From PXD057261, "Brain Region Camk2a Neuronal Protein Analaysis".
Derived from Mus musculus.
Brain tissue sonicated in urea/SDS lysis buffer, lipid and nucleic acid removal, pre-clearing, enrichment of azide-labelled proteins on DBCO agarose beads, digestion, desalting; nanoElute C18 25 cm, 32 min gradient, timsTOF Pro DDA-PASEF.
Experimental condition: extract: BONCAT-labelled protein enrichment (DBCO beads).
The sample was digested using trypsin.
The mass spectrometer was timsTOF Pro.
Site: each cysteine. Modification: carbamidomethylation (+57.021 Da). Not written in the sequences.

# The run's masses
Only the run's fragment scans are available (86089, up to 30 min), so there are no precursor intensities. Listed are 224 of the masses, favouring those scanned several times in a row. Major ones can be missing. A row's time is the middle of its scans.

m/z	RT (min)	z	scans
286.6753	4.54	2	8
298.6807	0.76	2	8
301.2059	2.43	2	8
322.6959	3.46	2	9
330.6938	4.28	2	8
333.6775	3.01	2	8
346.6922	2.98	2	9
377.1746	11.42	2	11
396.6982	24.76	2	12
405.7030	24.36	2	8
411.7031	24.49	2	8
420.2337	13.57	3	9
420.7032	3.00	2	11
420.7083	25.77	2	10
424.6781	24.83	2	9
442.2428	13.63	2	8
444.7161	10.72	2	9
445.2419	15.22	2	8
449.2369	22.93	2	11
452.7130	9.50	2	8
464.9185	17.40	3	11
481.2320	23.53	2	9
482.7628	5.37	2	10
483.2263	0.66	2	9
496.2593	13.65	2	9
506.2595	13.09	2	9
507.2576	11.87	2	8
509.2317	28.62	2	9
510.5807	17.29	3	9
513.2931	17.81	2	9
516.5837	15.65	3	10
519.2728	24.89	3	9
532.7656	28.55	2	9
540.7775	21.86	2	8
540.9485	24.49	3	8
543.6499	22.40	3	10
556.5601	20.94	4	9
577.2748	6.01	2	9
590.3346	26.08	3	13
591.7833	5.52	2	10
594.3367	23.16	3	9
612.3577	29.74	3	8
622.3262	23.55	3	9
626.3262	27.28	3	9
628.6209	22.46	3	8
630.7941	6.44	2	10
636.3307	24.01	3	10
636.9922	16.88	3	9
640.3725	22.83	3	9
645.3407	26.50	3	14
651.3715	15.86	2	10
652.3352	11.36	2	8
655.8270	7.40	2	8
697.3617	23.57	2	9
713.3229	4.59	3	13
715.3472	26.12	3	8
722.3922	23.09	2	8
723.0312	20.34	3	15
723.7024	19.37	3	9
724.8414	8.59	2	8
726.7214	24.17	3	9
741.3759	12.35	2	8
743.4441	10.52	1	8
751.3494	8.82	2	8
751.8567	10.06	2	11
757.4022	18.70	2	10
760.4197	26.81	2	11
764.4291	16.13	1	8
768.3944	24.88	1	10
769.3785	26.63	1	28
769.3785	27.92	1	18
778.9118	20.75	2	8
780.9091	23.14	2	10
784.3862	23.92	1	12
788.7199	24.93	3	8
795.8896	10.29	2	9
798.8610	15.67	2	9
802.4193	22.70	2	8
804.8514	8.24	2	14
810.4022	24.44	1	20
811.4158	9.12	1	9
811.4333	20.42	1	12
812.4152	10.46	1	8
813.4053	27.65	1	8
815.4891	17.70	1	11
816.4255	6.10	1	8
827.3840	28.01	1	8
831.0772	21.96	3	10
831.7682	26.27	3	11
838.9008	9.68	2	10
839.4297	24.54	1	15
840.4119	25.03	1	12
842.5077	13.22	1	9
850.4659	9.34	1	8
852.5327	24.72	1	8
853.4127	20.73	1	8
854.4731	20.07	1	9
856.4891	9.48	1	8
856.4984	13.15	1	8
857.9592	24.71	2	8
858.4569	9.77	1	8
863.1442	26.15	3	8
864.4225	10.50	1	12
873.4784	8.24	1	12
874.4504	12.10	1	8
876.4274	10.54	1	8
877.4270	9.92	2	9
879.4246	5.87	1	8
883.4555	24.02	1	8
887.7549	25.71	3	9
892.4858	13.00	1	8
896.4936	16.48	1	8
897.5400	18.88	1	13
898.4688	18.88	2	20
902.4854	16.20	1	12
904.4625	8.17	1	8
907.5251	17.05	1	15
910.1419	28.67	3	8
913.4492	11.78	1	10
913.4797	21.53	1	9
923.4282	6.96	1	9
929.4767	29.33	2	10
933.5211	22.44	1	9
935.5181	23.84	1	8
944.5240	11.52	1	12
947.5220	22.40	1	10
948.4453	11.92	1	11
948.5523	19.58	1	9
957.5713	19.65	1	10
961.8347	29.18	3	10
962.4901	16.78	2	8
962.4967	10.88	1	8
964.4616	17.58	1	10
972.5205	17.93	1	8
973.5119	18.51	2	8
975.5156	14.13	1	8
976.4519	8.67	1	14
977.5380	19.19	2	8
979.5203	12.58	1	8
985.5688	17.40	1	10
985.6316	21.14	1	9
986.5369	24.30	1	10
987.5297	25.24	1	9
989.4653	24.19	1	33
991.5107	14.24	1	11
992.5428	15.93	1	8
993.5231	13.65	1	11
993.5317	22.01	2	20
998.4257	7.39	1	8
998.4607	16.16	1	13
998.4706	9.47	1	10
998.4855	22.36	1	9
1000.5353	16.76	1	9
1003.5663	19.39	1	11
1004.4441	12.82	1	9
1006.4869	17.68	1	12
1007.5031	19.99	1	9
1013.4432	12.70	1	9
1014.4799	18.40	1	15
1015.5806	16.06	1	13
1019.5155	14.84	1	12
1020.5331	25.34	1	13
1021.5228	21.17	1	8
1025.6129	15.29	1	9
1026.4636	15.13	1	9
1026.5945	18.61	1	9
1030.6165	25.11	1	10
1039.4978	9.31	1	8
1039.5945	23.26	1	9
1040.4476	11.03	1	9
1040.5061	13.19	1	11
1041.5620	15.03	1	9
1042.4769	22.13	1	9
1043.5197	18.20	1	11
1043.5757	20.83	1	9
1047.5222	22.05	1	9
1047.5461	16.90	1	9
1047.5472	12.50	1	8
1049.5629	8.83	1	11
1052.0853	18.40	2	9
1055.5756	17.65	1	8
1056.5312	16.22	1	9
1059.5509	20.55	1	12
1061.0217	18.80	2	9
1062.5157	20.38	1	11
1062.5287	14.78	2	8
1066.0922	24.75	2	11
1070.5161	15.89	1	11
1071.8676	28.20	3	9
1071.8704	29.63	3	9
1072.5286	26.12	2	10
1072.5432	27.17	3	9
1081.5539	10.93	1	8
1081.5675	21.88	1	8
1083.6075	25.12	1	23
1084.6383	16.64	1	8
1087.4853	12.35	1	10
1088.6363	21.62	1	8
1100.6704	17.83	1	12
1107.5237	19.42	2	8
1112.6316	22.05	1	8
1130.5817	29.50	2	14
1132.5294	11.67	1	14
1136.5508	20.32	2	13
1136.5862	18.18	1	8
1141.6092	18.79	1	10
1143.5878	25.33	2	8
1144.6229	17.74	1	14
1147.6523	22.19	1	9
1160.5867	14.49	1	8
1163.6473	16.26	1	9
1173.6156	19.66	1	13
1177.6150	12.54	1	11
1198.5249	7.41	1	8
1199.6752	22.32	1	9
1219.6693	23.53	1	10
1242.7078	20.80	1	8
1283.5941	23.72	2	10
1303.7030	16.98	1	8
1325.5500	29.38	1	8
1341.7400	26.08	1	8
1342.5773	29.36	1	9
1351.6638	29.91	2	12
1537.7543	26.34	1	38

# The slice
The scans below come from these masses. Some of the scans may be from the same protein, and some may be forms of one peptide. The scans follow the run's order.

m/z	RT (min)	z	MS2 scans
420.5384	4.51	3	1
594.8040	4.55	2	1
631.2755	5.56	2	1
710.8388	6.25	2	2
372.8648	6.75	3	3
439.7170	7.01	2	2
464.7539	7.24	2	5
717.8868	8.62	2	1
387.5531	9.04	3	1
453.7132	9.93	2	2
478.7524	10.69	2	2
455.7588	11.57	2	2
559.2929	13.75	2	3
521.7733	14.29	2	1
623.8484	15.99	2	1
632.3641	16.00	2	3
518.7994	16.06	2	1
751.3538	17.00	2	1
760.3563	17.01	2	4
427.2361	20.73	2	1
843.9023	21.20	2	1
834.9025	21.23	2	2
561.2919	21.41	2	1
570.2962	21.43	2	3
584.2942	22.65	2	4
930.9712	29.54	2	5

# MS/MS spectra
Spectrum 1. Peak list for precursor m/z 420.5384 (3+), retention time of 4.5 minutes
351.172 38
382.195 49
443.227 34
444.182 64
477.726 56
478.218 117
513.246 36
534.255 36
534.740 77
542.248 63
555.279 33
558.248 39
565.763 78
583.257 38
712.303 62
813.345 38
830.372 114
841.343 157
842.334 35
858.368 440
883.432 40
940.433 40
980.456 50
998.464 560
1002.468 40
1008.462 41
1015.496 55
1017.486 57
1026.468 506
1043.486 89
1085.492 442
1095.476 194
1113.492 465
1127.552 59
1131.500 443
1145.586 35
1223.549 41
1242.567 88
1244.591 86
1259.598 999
Putative IDs: {"DGRDREEPASK": "95%"}
Assigned peaks:
y10^3+ 382.195
b4 444.182
b8^2+ 478.218
b5-NH3 583.257
b6-NH3 712.303
a7 830.372
b7-NH3 841.343
b7 858.368
a9 998.464
b9-H2O 1008.462
b9 1026.468
a10 1085.492
b10-H2O 1095.476
b10 1113.492
y10-NH3 1127.552
parent 1259.598

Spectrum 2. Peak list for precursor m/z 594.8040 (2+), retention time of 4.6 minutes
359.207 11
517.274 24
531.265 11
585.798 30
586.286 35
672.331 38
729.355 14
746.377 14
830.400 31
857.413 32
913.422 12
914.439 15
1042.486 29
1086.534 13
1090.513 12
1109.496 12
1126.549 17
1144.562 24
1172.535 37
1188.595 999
Putative IDs: {"TTRPTDGQGQK": "99%"}
Assigned peaks:
b3 359.207
y5 517.274
parent-H2O^2+ 585.798
parent-NH3^2+ 586.286
b6 672.331
b7 729.355
y8 830.400
b8 857.413
b9 914.439
b10 1042.486
parent 1188.595

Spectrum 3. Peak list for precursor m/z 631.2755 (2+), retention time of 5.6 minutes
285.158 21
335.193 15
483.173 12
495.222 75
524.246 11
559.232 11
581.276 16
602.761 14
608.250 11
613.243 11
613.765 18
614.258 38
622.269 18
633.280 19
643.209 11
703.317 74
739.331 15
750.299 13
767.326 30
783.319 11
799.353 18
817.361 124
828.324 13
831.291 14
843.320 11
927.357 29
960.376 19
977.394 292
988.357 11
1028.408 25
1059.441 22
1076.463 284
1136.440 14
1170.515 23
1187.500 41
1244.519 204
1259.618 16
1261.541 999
Putative IDs: {"GQVCNAHCTSK": "99%"}
Assigned peaks:
b3 285.158
y3 335.193
y4 495.222
b5 559.232
y10^2+ 602.761
b6-NH3 613.243
parent-H2O^2+ 622.269
y6 703.317
a7 739.331
b7-NH3 750.299
b7 767.326
y7-H2O 799.353
y7 817.361
b8 927.357
y8-NH3 960.376
y8 977.394
b9 1028.408
y9-NH3 1059.441
y9 1076.463
y10-NH3 1187.500
parent 1261.541

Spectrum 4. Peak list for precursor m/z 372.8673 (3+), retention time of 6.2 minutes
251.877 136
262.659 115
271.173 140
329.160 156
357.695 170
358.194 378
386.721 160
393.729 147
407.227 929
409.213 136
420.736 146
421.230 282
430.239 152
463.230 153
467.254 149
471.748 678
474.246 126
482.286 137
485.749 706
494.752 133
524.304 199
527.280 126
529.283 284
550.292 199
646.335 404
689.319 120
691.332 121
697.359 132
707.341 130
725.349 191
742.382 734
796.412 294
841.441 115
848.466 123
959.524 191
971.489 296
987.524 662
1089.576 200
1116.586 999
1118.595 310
Putative IDs: {"RRPGGW[+31.9898]VEK": "90%"}
Assigned peaks:
b5^2+ 262.659
y3-NH3 358.194
b7^2+ 421.230
y8-H2O^2+ 471.748
b8^2+ 485.749
b5 524.304
y6-H2O 689.319
y6 707.341
b6-NH3 725.349
b6 742.382
b7 841.441

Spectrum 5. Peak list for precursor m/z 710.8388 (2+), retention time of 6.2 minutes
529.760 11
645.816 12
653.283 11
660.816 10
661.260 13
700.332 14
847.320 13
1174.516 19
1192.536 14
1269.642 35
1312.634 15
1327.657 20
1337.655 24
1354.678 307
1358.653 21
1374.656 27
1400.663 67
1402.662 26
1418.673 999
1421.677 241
Putative IDs: {"IDSSTKPCPQCK": "60%", "something else": "40%"}
Assigned peaks:
y10-H2O 1174.516
y10 1192.536

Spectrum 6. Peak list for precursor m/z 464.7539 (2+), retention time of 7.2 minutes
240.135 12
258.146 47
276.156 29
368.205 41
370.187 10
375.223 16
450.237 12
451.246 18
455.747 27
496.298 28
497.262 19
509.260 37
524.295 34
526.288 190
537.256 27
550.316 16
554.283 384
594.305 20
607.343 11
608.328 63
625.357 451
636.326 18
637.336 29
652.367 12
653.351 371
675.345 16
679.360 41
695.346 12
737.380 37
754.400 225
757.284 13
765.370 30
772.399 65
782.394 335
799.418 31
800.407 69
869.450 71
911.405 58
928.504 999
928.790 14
Putative IDs: {"RPGGWVEK": "99%"}
Assigned peaks:
y2-H2O 258.146
y2 276.156
b4 368.205
y3 375.223
parent-H2O^2+ 455.747
a5 526.288
b5-NH3 537.256
b5 554.283
a6 625.357
b6-NH3 636.326
b6 653.351
y6 675.345
a7 754.400
b7-NH3 765.370
y7 772.399
b7 782.394
parent 928.504

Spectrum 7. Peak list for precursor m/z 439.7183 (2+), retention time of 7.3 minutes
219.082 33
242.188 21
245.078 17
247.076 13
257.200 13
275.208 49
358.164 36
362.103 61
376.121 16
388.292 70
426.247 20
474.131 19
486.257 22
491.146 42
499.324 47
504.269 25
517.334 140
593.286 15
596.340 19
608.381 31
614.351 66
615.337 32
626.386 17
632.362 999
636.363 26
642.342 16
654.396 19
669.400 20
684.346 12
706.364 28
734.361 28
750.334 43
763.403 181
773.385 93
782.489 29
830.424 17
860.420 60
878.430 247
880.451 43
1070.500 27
Putative IDs: {"DMDELKK": "99%"}
Assigned peaks:
a2 219.082
internal LK 242.188
internal DE 245.078
b2 247.076
y2-H2O 257.200
y2 275.208
internal DEL 358.164
b3 362.103
internal MDE 376.121
y3 388.292
internal DELK 486.257
b4 491.146
y4-H2O 499.324
y4 517.334
y5-H2O 614.351
y5-NH3 615.337
y5 632.362
y6 763.403
parent 878.430

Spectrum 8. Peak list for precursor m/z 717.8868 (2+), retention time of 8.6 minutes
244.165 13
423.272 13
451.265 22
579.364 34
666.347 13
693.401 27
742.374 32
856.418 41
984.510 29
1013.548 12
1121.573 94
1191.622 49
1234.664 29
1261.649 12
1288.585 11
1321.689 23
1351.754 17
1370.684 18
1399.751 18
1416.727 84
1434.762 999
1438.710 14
Putative IDs: {"LSIHKNPNASEPK": "99%"}
Assigned peaks:
y2 244.165
a4 423.272
b4 451.265
b5 579.364
b6 693.401
y7 742.374
y8 856.418
y9 984.510
y10 1121.573
b11 1191.622
y11 1234.664
y12 1321.689

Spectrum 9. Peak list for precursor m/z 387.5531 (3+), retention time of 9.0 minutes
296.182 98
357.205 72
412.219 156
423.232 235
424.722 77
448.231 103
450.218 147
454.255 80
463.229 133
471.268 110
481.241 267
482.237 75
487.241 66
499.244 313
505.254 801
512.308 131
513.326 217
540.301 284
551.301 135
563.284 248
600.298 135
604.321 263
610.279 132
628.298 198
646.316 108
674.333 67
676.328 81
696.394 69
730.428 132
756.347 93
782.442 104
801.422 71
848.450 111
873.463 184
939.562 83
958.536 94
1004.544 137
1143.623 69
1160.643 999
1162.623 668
Putative IDs: {"RRPFVGCLR": "99%"}
Assigned peaks:
b2-NH3 296.182
y7^2+ 424.722
y3 448.231
y4-H2O 487.241
y4 505.254
b4-NH3 540.301
y5 604.321
internal PFVGCL 674.333
b6-NH3 696.394
y7 848.450
b7 873.463
y8 1004.544
parent 1160.643

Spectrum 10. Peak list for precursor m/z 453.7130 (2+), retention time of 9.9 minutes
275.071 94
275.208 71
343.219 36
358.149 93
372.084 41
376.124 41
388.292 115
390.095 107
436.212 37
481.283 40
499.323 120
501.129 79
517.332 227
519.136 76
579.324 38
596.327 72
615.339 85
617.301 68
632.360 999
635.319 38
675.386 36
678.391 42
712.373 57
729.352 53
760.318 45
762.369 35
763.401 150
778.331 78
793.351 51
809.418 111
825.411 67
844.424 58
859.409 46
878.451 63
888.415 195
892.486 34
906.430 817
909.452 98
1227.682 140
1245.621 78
Compared with scan 7, the neutral mass is about 27.99 Da heavier. The peaks in common include that scan's y2, y3, y4, y5 and y6. Shifted by that mass: that scan's b2 to 275.071, b3 to 390.095, b4 to 519.136.
Putative IDs: {"[+27.9949]-DMDELKK": "70%", "something else": "30%"}
Assigned peaks:
b2 275.071
y2 275.208
b3-H2O 372.084
y3 388.292
b3 390.095
y4-H2O 499.323
b4-H2O 501.129
y4 517.332
b4 519.136
y5-NH3 615.339
y5 632.360
b6 760.318
y6 763.401

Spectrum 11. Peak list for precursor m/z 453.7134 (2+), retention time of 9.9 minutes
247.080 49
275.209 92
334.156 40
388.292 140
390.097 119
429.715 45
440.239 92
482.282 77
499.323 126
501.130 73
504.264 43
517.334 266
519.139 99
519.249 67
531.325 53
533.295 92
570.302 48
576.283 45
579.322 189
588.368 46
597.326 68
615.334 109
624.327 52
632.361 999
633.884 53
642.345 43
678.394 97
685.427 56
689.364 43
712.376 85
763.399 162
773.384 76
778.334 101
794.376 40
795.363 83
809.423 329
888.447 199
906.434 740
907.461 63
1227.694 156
Against scan 7, the neutral mass is about 27.99 Da heavier. Shared peaks include that scan's y2, y3, y4, y5 and y6. Shifted by that mass: scan 7's b3 to 390.097, b4 to 519.139.
Putative IDs: {"[+27.9949]-DMDELKK": "85%", "something else": "15%"}
Assigned peaks:
y2 275.209
y3 388.292
b3 390.097
y4-H2O 499.323
b4-H2O 501.130
y4 517.334
b4 519.139
y5-NH3 615.334
y5 632.361
y6 763.399

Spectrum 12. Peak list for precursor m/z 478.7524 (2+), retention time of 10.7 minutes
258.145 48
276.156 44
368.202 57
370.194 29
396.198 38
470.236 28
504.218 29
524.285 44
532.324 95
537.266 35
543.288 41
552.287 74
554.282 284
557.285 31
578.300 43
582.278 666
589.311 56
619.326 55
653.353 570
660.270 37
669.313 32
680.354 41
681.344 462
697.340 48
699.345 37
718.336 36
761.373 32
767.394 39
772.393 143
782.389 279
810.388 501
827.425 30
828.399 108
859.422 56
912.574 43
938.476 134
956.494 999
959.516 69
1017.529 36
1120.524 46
Relative to scan 6, the neutral mass is about 28.00 Da heavier. Recurring here: scan 6's y2 and y7. Moved by the same mass: scan 6's b4 to 396.198, b5 to 582.278, b6 to 681.344, b7 to 810.388.
Putative IDs: {"[+27.9949]-RPGGWVEK": "80%", "something else": "20%"}
Assigned peaks:
y2-H2O 258.145
y2 276.156
a4 368.202
b4 396.198
parent-NH3^2+ 470.236
y4-H2O 543.288
a5 554.282
b5 582.278
a6 653.353
b6 681.344
y7 772.393
a7 782.389
b7 810.388
parent 956.494

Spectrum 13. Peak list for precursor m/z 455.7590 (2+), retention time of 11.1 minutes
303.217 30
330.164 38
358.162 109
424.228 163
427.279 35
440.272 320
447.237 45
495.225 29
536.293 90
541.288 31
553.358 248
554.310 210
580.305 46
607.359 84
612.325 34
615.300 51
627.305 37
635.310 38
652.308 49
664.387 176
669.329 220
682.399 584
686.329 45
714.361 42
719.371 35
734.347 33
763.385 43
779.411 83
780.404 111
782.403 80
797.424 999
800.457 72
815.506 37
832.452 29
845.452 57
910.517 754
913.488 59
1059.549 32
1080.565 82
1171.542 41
Putative IDs: {"LDELHRK": "99%"}
Assigned peaks:
y2 303.217
a3 330.164
b3 358.162
y3 440.272
internal ELHR 536.293
y4 553.358
y5-H2O 664.387
y5 682.399
y6-H2O 779.411
y6-NH3 780.404
y6 797.424
parent 910.517

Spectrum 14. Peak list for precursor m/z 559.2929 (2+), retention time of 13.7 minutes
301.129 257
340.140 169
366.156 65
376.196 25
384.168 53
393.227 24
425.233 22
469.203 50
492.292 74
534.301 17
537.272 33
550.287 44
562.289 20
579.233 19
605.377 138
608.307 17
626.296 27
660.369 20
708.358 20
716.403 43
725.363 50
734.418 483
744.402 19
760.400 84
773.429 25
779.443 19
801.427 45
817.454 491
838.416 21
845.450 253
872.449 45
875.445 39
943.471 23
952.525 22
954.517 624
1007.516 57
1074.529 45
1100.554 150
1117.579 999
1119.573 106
Putative IDs: {"YHT[-18.0106]EIVFAR": "90%"}
Assigned peaks:
b2 301.129
b3-H2O 366.156
y3-NH3 376.196
b3 384.168
y3 393.227
y4 492.292
parent-H2O^2+ 550.287
y5 605.377
b5 626.296
y6-H2O 716.403
b6 725.363
y6 734.418
y7 817.454
b8 943.471
y8 954.517
parent 1117.579

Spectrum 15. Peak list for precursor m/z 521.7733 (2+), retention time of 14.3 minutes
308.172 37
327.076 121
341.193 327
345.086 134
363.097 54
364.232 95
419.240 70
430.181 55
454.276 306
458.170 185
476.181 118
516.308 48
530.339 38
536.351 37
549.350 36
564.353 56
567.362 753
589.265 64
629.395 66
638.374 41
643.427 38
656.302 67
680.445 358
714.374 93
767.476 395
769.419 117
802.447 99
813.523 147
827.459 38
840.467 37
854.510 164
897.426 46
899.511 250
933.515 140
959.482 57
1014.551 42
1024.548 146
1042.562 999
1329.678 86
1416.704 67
Putative IDs: {"[+27.9949]-CSSILLHGK": "90%"}
Assigned peaks:
internal LHG 308.172
y3 341.193
b3-H2O 345.086
b3 363.097
internal LLH 364.232
y4 454.276
b4-H2O 458.170
b4 476.181
y5 567.362
b5 589.265
y6 680.445
y7 767.476
y8 854.510

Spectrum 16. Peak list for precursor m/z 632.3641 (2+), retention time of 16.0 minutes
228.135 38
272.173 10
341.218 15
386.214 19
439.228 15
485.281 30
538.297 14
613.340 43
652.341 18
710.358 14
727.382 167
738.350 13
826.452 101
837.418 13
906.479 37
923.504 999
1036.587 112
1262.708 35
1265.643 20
Putative IDs: {"LNIPVNQVNPR": "99%"}
Assigned peaks:
b2 228.135
y2 272.173
b3 341.218
y3 386.214
internal PVNQ 439.228
y4 485.281
internal PVNQV 538.297
y5 613.340
internal PVNQVN 652.341
y6-NH3 710.358
y6 727.382
y7 826.452
y8-NH3 906.479
y8 923.504
y9 1036.587

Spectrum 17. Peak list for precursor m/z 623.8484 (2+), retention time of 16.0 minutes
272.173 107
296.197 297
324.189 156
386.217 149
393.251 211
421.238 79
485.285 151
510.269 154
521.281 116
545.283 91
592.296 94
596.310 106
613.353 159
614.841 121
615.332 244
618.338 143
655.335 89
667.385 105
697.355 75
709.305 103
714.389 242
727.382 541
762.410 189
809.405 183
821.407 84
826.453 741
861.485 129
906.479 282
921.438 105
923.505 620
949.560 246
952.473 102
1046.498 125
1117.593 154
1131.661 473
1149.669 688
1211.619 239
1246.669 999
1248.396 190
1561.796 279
Against scan 16, this peptide measures about 17.03 Da lighter. The peaks in common include scan 16's y2, y3, y4, y5, y6, y7 and y8. Shifted by that mass: scan 16's b3 to 324.189.
Putative IDs: {"LN[-17.0265]IPVNQVNPR": "70%", "something else": "30%"}
Assigned peaks:
y2 272.173
a3 296.197
b3 324.189
y3 386.217
a4 393.251
b4 421.238
y4 485.285
y5-NH3 596.310
y5 613.353
parent-H2O^2+ 614.841
parent-NH3^2+ 615.332
y6 727.382
b7 762.410
y7 826.453
b8 861.485
y8-NH3 906.479
y8 923.505

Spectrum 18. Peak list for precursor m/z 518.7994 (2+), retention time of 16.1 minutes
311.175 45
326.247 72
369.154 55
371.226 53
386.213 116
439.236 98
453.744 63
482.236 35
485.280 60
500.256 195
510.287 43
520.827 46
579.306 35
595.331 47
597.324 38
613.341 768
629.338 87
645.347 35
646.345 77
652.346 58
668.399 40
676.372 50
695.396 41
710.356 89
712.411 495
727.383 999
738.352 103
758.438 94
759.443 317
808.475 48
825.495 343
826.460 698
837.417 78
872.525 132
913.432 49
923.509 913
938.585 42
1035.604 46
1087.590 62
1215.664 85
Compared with scan 16, this peptide measures about 227.13 Da lighter. The peaks in common include that scan's y3, y4, y5, y6, y7 and y8.
Putative IDs: {"IPVNQVNPR": "99%"}
Assigned peaks:
y3 386.213
y8-NH3^2+ 453.744
y4 485.280
parent-NH3^2+ 510.287
y5 613.341
y6-NH3 710.356
y6 727.383
y7 826.460
y8 923.509

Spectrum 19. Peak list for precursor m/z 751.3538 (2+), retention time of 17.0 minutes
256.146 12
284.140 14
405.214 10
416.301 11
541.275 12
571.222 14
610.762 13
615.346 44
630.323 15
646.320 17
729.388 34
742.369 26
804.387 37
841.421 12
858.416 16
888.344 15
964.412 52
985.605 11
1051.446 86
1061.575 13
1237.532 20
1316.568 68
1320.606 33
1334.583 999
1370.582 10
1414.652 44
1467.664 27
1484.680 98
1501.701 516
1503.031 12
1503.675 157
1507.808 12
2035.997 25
Putative IDs: {"SPD[-18.0106]FTNENPLETR": "25%", "SPDFT[-18.0106]NENPLETR": "10%", "something else": "65%"}
Assigned peaks for the leading candidate:
y3 405.214
y5 615.346
y6 729.388
y7-NH3 841.421
y7 858.416
y12 1414.652

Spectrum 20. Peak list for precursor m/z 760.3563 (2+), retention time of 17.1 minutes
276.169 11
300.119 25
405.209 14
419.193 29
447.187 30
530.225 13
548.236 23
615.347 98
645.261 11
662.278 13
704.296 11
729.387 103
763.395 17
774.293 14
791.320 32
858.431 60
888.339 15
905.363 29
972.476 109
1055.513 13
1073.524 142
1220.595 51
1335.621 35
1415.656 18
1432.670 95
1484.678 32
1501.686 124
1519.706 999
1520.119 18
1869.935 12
Putative IDs: {"SPDFTNENPLETR": "99%"}
Assigned peaks:
y2 276.169
b3 300.119
y3 405.209
a4 419.193
b4 447.187
b5-H2O 530.225
b5 548.236
y5 615.347
b6 662.278
y6 729.387
b7-NH3 774.293
b7 791.320
y7 858.431
b8-NH3 888.339
b8 905.363
y8 972.476
y9-H2O 1055.513
y9 1073.524
y10 1220.595
y11 1335.621
y12-NH3 1415.656
y12 1432.670
parent 1519.706

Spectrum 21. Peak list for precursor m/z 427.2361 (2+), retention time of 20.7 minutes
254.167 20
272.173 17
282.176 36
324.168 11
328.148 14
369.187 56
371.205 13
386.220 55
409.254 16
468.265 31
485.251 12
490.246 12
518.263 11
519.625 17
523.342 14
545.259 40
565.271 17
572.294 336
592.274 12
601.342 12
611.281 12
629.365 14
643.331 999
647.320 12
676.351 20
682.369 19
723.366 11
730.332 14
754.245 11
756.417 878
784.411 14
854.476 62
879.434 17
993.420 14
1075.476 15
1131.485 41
Putative IDs: {"PLAWNPR": "99%"}
Assigned peaks:
y2 272.173
y3-NH3 369.187
y3 386.220
b4 468.265
internal LAWN 485.251
b5-NH3 565.271
y4 572.294
y5 643.331
y6 756.417

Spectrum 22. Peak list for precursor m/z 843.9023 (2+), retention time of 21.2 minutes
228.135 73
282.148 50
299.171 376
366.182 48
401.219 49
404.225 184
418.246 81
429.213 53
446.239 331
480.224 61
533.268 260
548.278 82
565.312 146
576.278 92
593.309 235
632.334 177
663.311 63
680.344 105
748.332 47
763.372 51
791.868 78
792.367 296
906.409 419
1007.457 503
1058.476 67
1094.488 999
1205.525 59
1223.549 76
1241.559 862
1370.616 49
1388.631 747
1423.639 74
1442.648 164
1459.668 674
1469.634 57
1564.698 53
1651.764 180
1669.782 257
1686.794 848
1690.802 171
Putative IDs: {"NIAFFSTNCVEGTAR": "99%"}
Assigned peaks:
b2 228.135
b3-NH3 282.148
b3 299.171
internal AFF 366.182
y4 404.225
a4 418.246
b4-NH3 429.213
b4 446.239
y5 533.268
a5 565.312
b5-NH3 576.278
b5 593.309
y6 632.334
b6-NH3 663.311
b6 680.344
b7-H2O 763.372
y7 792.367
y8 906.409
y9 1007.457
y10 1094.488
y11-H2O 1223.549
y11 1241.559
y12-H2O 1370.616
y12 1388.631
b13-H2O 1423.639
y13-NH3 1442.648
y13 1459.668
parent 1686.794

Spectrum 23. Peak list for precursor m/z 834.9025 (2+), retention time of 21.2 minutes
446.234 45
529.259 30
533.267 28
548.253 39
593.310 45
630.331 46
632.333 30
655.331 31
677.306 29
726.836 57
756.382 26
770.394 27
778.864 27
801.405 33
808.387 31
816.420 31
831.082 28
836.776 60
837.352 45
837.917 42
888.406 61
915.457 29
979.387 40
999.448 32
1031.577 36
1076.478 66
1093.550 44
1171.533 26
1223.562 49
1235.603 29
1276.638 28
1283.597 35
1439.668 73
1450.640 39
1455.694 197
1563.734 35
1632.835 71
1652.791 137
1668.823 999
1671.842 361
Putative IDs: {"NIAFFST[-18.0106]NCVEGTAR": "20%", "NIAFFS[-18.0106]TNCVEGTAR": "15%", "something else": "65%"}
Assigned peaks for the leading candidate:
b4 446.234
y5 533.267
b5 593.310
y6 632.333
y12-NH3^2+ 677.306
y8-H2O 888.406
y10 1076.478
y11 1223.562

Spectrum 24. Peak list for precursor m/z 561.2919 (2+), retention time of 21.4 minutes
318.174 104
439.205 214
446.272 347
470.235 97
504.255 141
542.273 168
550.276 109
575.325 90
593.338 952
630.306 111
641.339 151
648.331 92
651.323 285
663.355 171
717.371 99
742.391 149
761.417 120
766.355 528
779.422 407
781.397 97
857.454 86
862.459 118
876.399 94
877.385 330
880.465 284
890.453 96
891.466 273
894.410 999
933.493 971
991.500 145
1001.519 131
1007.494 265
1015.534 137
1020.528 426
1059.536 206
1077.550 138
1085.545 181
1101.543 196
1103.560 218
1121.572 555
Putative IDs: {"TSAT[-18.0106]WFALSR": "70%", "TS[-18.0106]ATWFALSR": "10%", "something else": "20%"}
Assigned peaks for the leading candidate:
y4 446.272
y5-H2O 575.325
y5 593.338
y6-H2O 761.417
y6 779.422
y7 862.459
y8 933.493
y9 1020.528
parent 1121.572

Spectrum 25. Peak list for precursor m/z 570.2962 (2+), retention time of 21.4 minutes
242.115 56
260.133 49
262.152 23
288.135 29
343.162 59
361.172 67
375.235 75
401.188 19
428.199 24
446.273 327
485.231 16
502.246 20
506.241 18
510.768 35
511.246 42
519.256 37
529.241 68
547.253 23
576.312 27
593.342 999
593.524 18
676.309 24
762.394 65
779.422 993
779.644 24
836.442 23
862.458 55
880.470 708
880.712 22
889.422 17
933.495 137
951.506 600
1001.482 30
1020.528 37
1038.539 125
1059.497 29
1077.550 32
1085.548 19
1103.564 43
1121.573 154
Putative IDs: {"TSATWFALSR": "99%"}
Assigned peaks:
b3-H2O 242.115
y2 262.152
internal TW 288.135
b4-H2O 343.162
b4 361.172
y3 375.235
y4 446.273
internal ATWF 506.241
y9-H2O^2+ 510.768
a5 519.256
b5-H2O 529.241
b5 547.253
y5-NH3 576.312
y5 593.342
b6-H2O 676.309
y6-NH3 762.394
y6 779.422
y7-H2O 862.458
y7 880.470
y8-H2O 933.495
y8 951.506
y9-H2O 1020.528
y9 1038.539

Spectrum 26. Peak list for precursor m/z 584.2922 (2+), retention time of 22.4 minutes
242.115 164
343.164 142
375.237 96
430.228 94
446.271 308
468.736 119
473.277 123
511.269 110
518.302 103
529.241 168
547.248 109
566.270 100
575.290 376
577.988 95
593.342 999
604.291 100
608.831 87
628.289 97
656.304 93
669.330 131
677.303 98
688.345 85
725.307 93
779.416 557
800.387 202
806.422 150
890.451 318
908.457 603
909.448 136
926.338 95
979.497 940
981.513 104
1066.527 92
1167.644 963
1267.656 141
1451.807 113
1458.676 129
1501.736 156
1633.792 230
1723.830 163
Compared with scan 25, the neutral mass is about 27.99 Da heavier. The peaks in common include scan 25's y3, y4, y5 and y6. Moved by the same mass: scan 25's y7 to 908.457, y8 to 979.497, y9 to 1066.527.
Putative IDs: {"TSAT[+27.9949]WFALSR": "90%"}
Assigned peaks:
b3-H2O 242.115
y3 375.237
y4 446.271
parent-H2O^2+ 575.290
y5 593.342
y6 779.416
y7-H2O 890.451
y7 908.457
y8 979.497
y9 1066.527

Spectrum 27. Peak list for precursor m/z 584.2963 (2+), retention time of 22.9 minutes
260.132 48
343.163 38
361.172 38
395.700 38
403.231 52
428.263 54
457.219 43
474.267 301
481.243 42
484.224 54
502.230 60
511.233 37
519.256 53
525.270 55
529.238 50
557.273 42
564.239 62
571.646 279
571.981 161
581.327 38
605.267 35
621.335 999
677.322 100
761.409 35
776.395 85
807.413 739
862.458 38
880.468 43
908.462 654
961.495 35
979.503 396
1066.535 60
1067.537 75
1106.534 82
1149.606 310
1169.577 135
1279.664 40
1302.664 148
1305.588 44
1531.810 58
The same precursor as scan 26. A modification may sit on another residue here, which would move the fragments between the two sites. The peaks in common include that scan's y7, y8 and y9.
Putative IDs: {"TSATWFALS[+27.9949]R": "85%", "something else": "15%"}
Assigned peaks:
b4-H2O 343.163
b4 361.172
y6-NH3^2+ 395.700
y3 403.231
y4 474.267
y8-H2O^2+ 481.243
b5-H2O 529.238
y5 621.335
y6 807.413
y7 908.462
y8-H2O 961.495
y8 979.503
y9 1066.535
y9 13C 1067.537

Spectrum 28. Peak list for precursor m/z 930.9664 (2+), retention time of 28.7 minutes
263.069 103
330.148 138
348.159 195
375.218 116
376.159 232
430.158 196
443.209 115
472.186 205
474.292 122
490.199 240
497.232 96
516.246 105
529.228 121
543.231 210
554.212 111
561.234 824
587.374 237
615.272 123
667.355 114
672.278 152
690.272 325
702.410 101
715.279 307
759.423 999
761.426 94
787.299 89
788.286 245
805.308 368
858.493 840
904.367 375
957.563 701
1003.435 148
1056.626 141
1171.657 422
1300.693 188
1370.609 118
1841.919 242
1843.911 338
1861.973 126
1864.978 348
Putative IDs: {"[+27.9949]-M[+15.9949]SINAEDVVVGDLVEVK": "65%", "M[+15.9949]S[+27.9949]INAEDVVVGDLVEVK": "5%", "something else": "30%"}
Assigned peaks for the leading candidate:
b2 263.069
a3 348.159
y3 375.218
b3 376.159
internal NAED 430.158
b4-H2O 472.186
y4 474.292
b4 490.199
b5-CH4SO 497.232
b5-H2O 543.231
b5 561.234
y5 587.374
b6-H2O 672.278
b6 690.272
y6 702.410
y7 759.423
b7-H2O 787.299
b7-NH3 788.286
b7 805.308
y8 858.493
b8 904.367
y9 957.563
b9 1003.435
y10 1056.626
y11 1171.657
y12 1300.693
b13-NH3 1370.609

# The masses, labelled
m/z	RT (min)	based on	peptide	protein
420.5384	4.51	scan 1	DGRDREEPASK	Ssb
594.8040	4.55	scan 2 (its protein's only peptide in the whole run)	TTRPTDGQGQK	Tgoln1 (or a close relative) (rests on one peptide)
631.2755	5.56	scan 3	GQVCNAHCTSK	Opa3
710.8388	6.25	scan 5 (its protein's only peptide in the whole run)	IDSSTKPCPQCK (uncertain)	Rnf217, if the peptide is right (rests on one peptide)
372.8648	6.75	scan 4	RRPGGW[+31.9898]VEK	Atp1a1
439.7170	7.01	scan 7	DMDELKK	Atp1a1
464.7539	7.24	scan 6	RPGGWVEK	Atp1a1
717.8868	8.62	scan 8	LSIHKNPNASEPK	Atp1a1
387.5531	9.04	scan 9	RRPFVGCLR	Cntnap1
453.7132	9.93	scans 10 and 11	[+27.9949]-DMDELKK	Atp1a1
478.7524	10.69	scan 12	[+27.9949]-RPGGWVEK (uncertain)	Atp1a1, if the peptide is right
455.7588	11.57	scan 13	LDELHRK	Atp1a1 (or a close relative)
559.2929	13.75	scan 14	YHT[-18.0106]EIVFAR	Atp1a1
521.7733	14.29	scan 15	[+27.9949]-CSSILLHGK	Atp1a1
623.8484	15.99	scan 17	LN[-17.0265]IPVNQVNPR (uncertain)	Atp1a1, if the peptide is right
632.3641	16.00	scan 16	LNIPVNQVNPR	Atp1a1
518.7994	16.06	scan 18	IPVNQVNPR	Atp1a1
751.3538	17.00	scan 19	SPD[-18.0106]FTNENPLETR (only a guess)	Atp1a1, if the peptide is right
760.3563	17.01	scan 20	SPDFTNENPLETR	Atp1a1
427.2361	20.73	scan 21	PLAWNPR	Cntnap1
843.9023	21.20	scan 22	NIAFFSTNCVEGTAR	Atp1a1
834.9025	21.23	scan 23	NIAFFST[-18.0106]NCVEGTAR (only a guess)	Atp1a1, if the peptide is right
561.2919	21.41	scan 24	TSAT[-18.0106]WFALSR (uncertain)	Atp1a1, if the peptide is right
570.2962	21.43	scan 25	TSATWFALSR	Atp1a1
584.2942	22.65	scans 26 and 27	TSAT[+27.9949]WFALSR	Atp1a1
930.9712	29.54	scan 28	[+27.9949]-M[+15.9949]SINAEDVVVGDLVEVK (uncertain)	Atp1a1, if the peptide is right

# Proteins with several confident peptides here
- Scans 4, 6, 7, 8, 11, 13, 14, 15, 16, 18, 20, 22, 25, 26 and 27: 12 peptides of Sodium/potassium-transporting ATPase subunit alpha-1 (Atp1a1, Q8VDN2). These scans cover residues 31-37, 48-54, 228-255, 414-423, 490-502, 518-526, 648-658, 684-692 and 1011-1019 of its 1023 residues. 1 of the peptides could also come from a close relative. Scans 10, 12, 17, 19, 23, 24 and 28 may belong here too.
- Scans 9 and 21: 2 peptides of Contactin-associated protein 1 (Cntnap1, O54991). These scans cover residues 151-157 and 925-933 of its 1385 residues.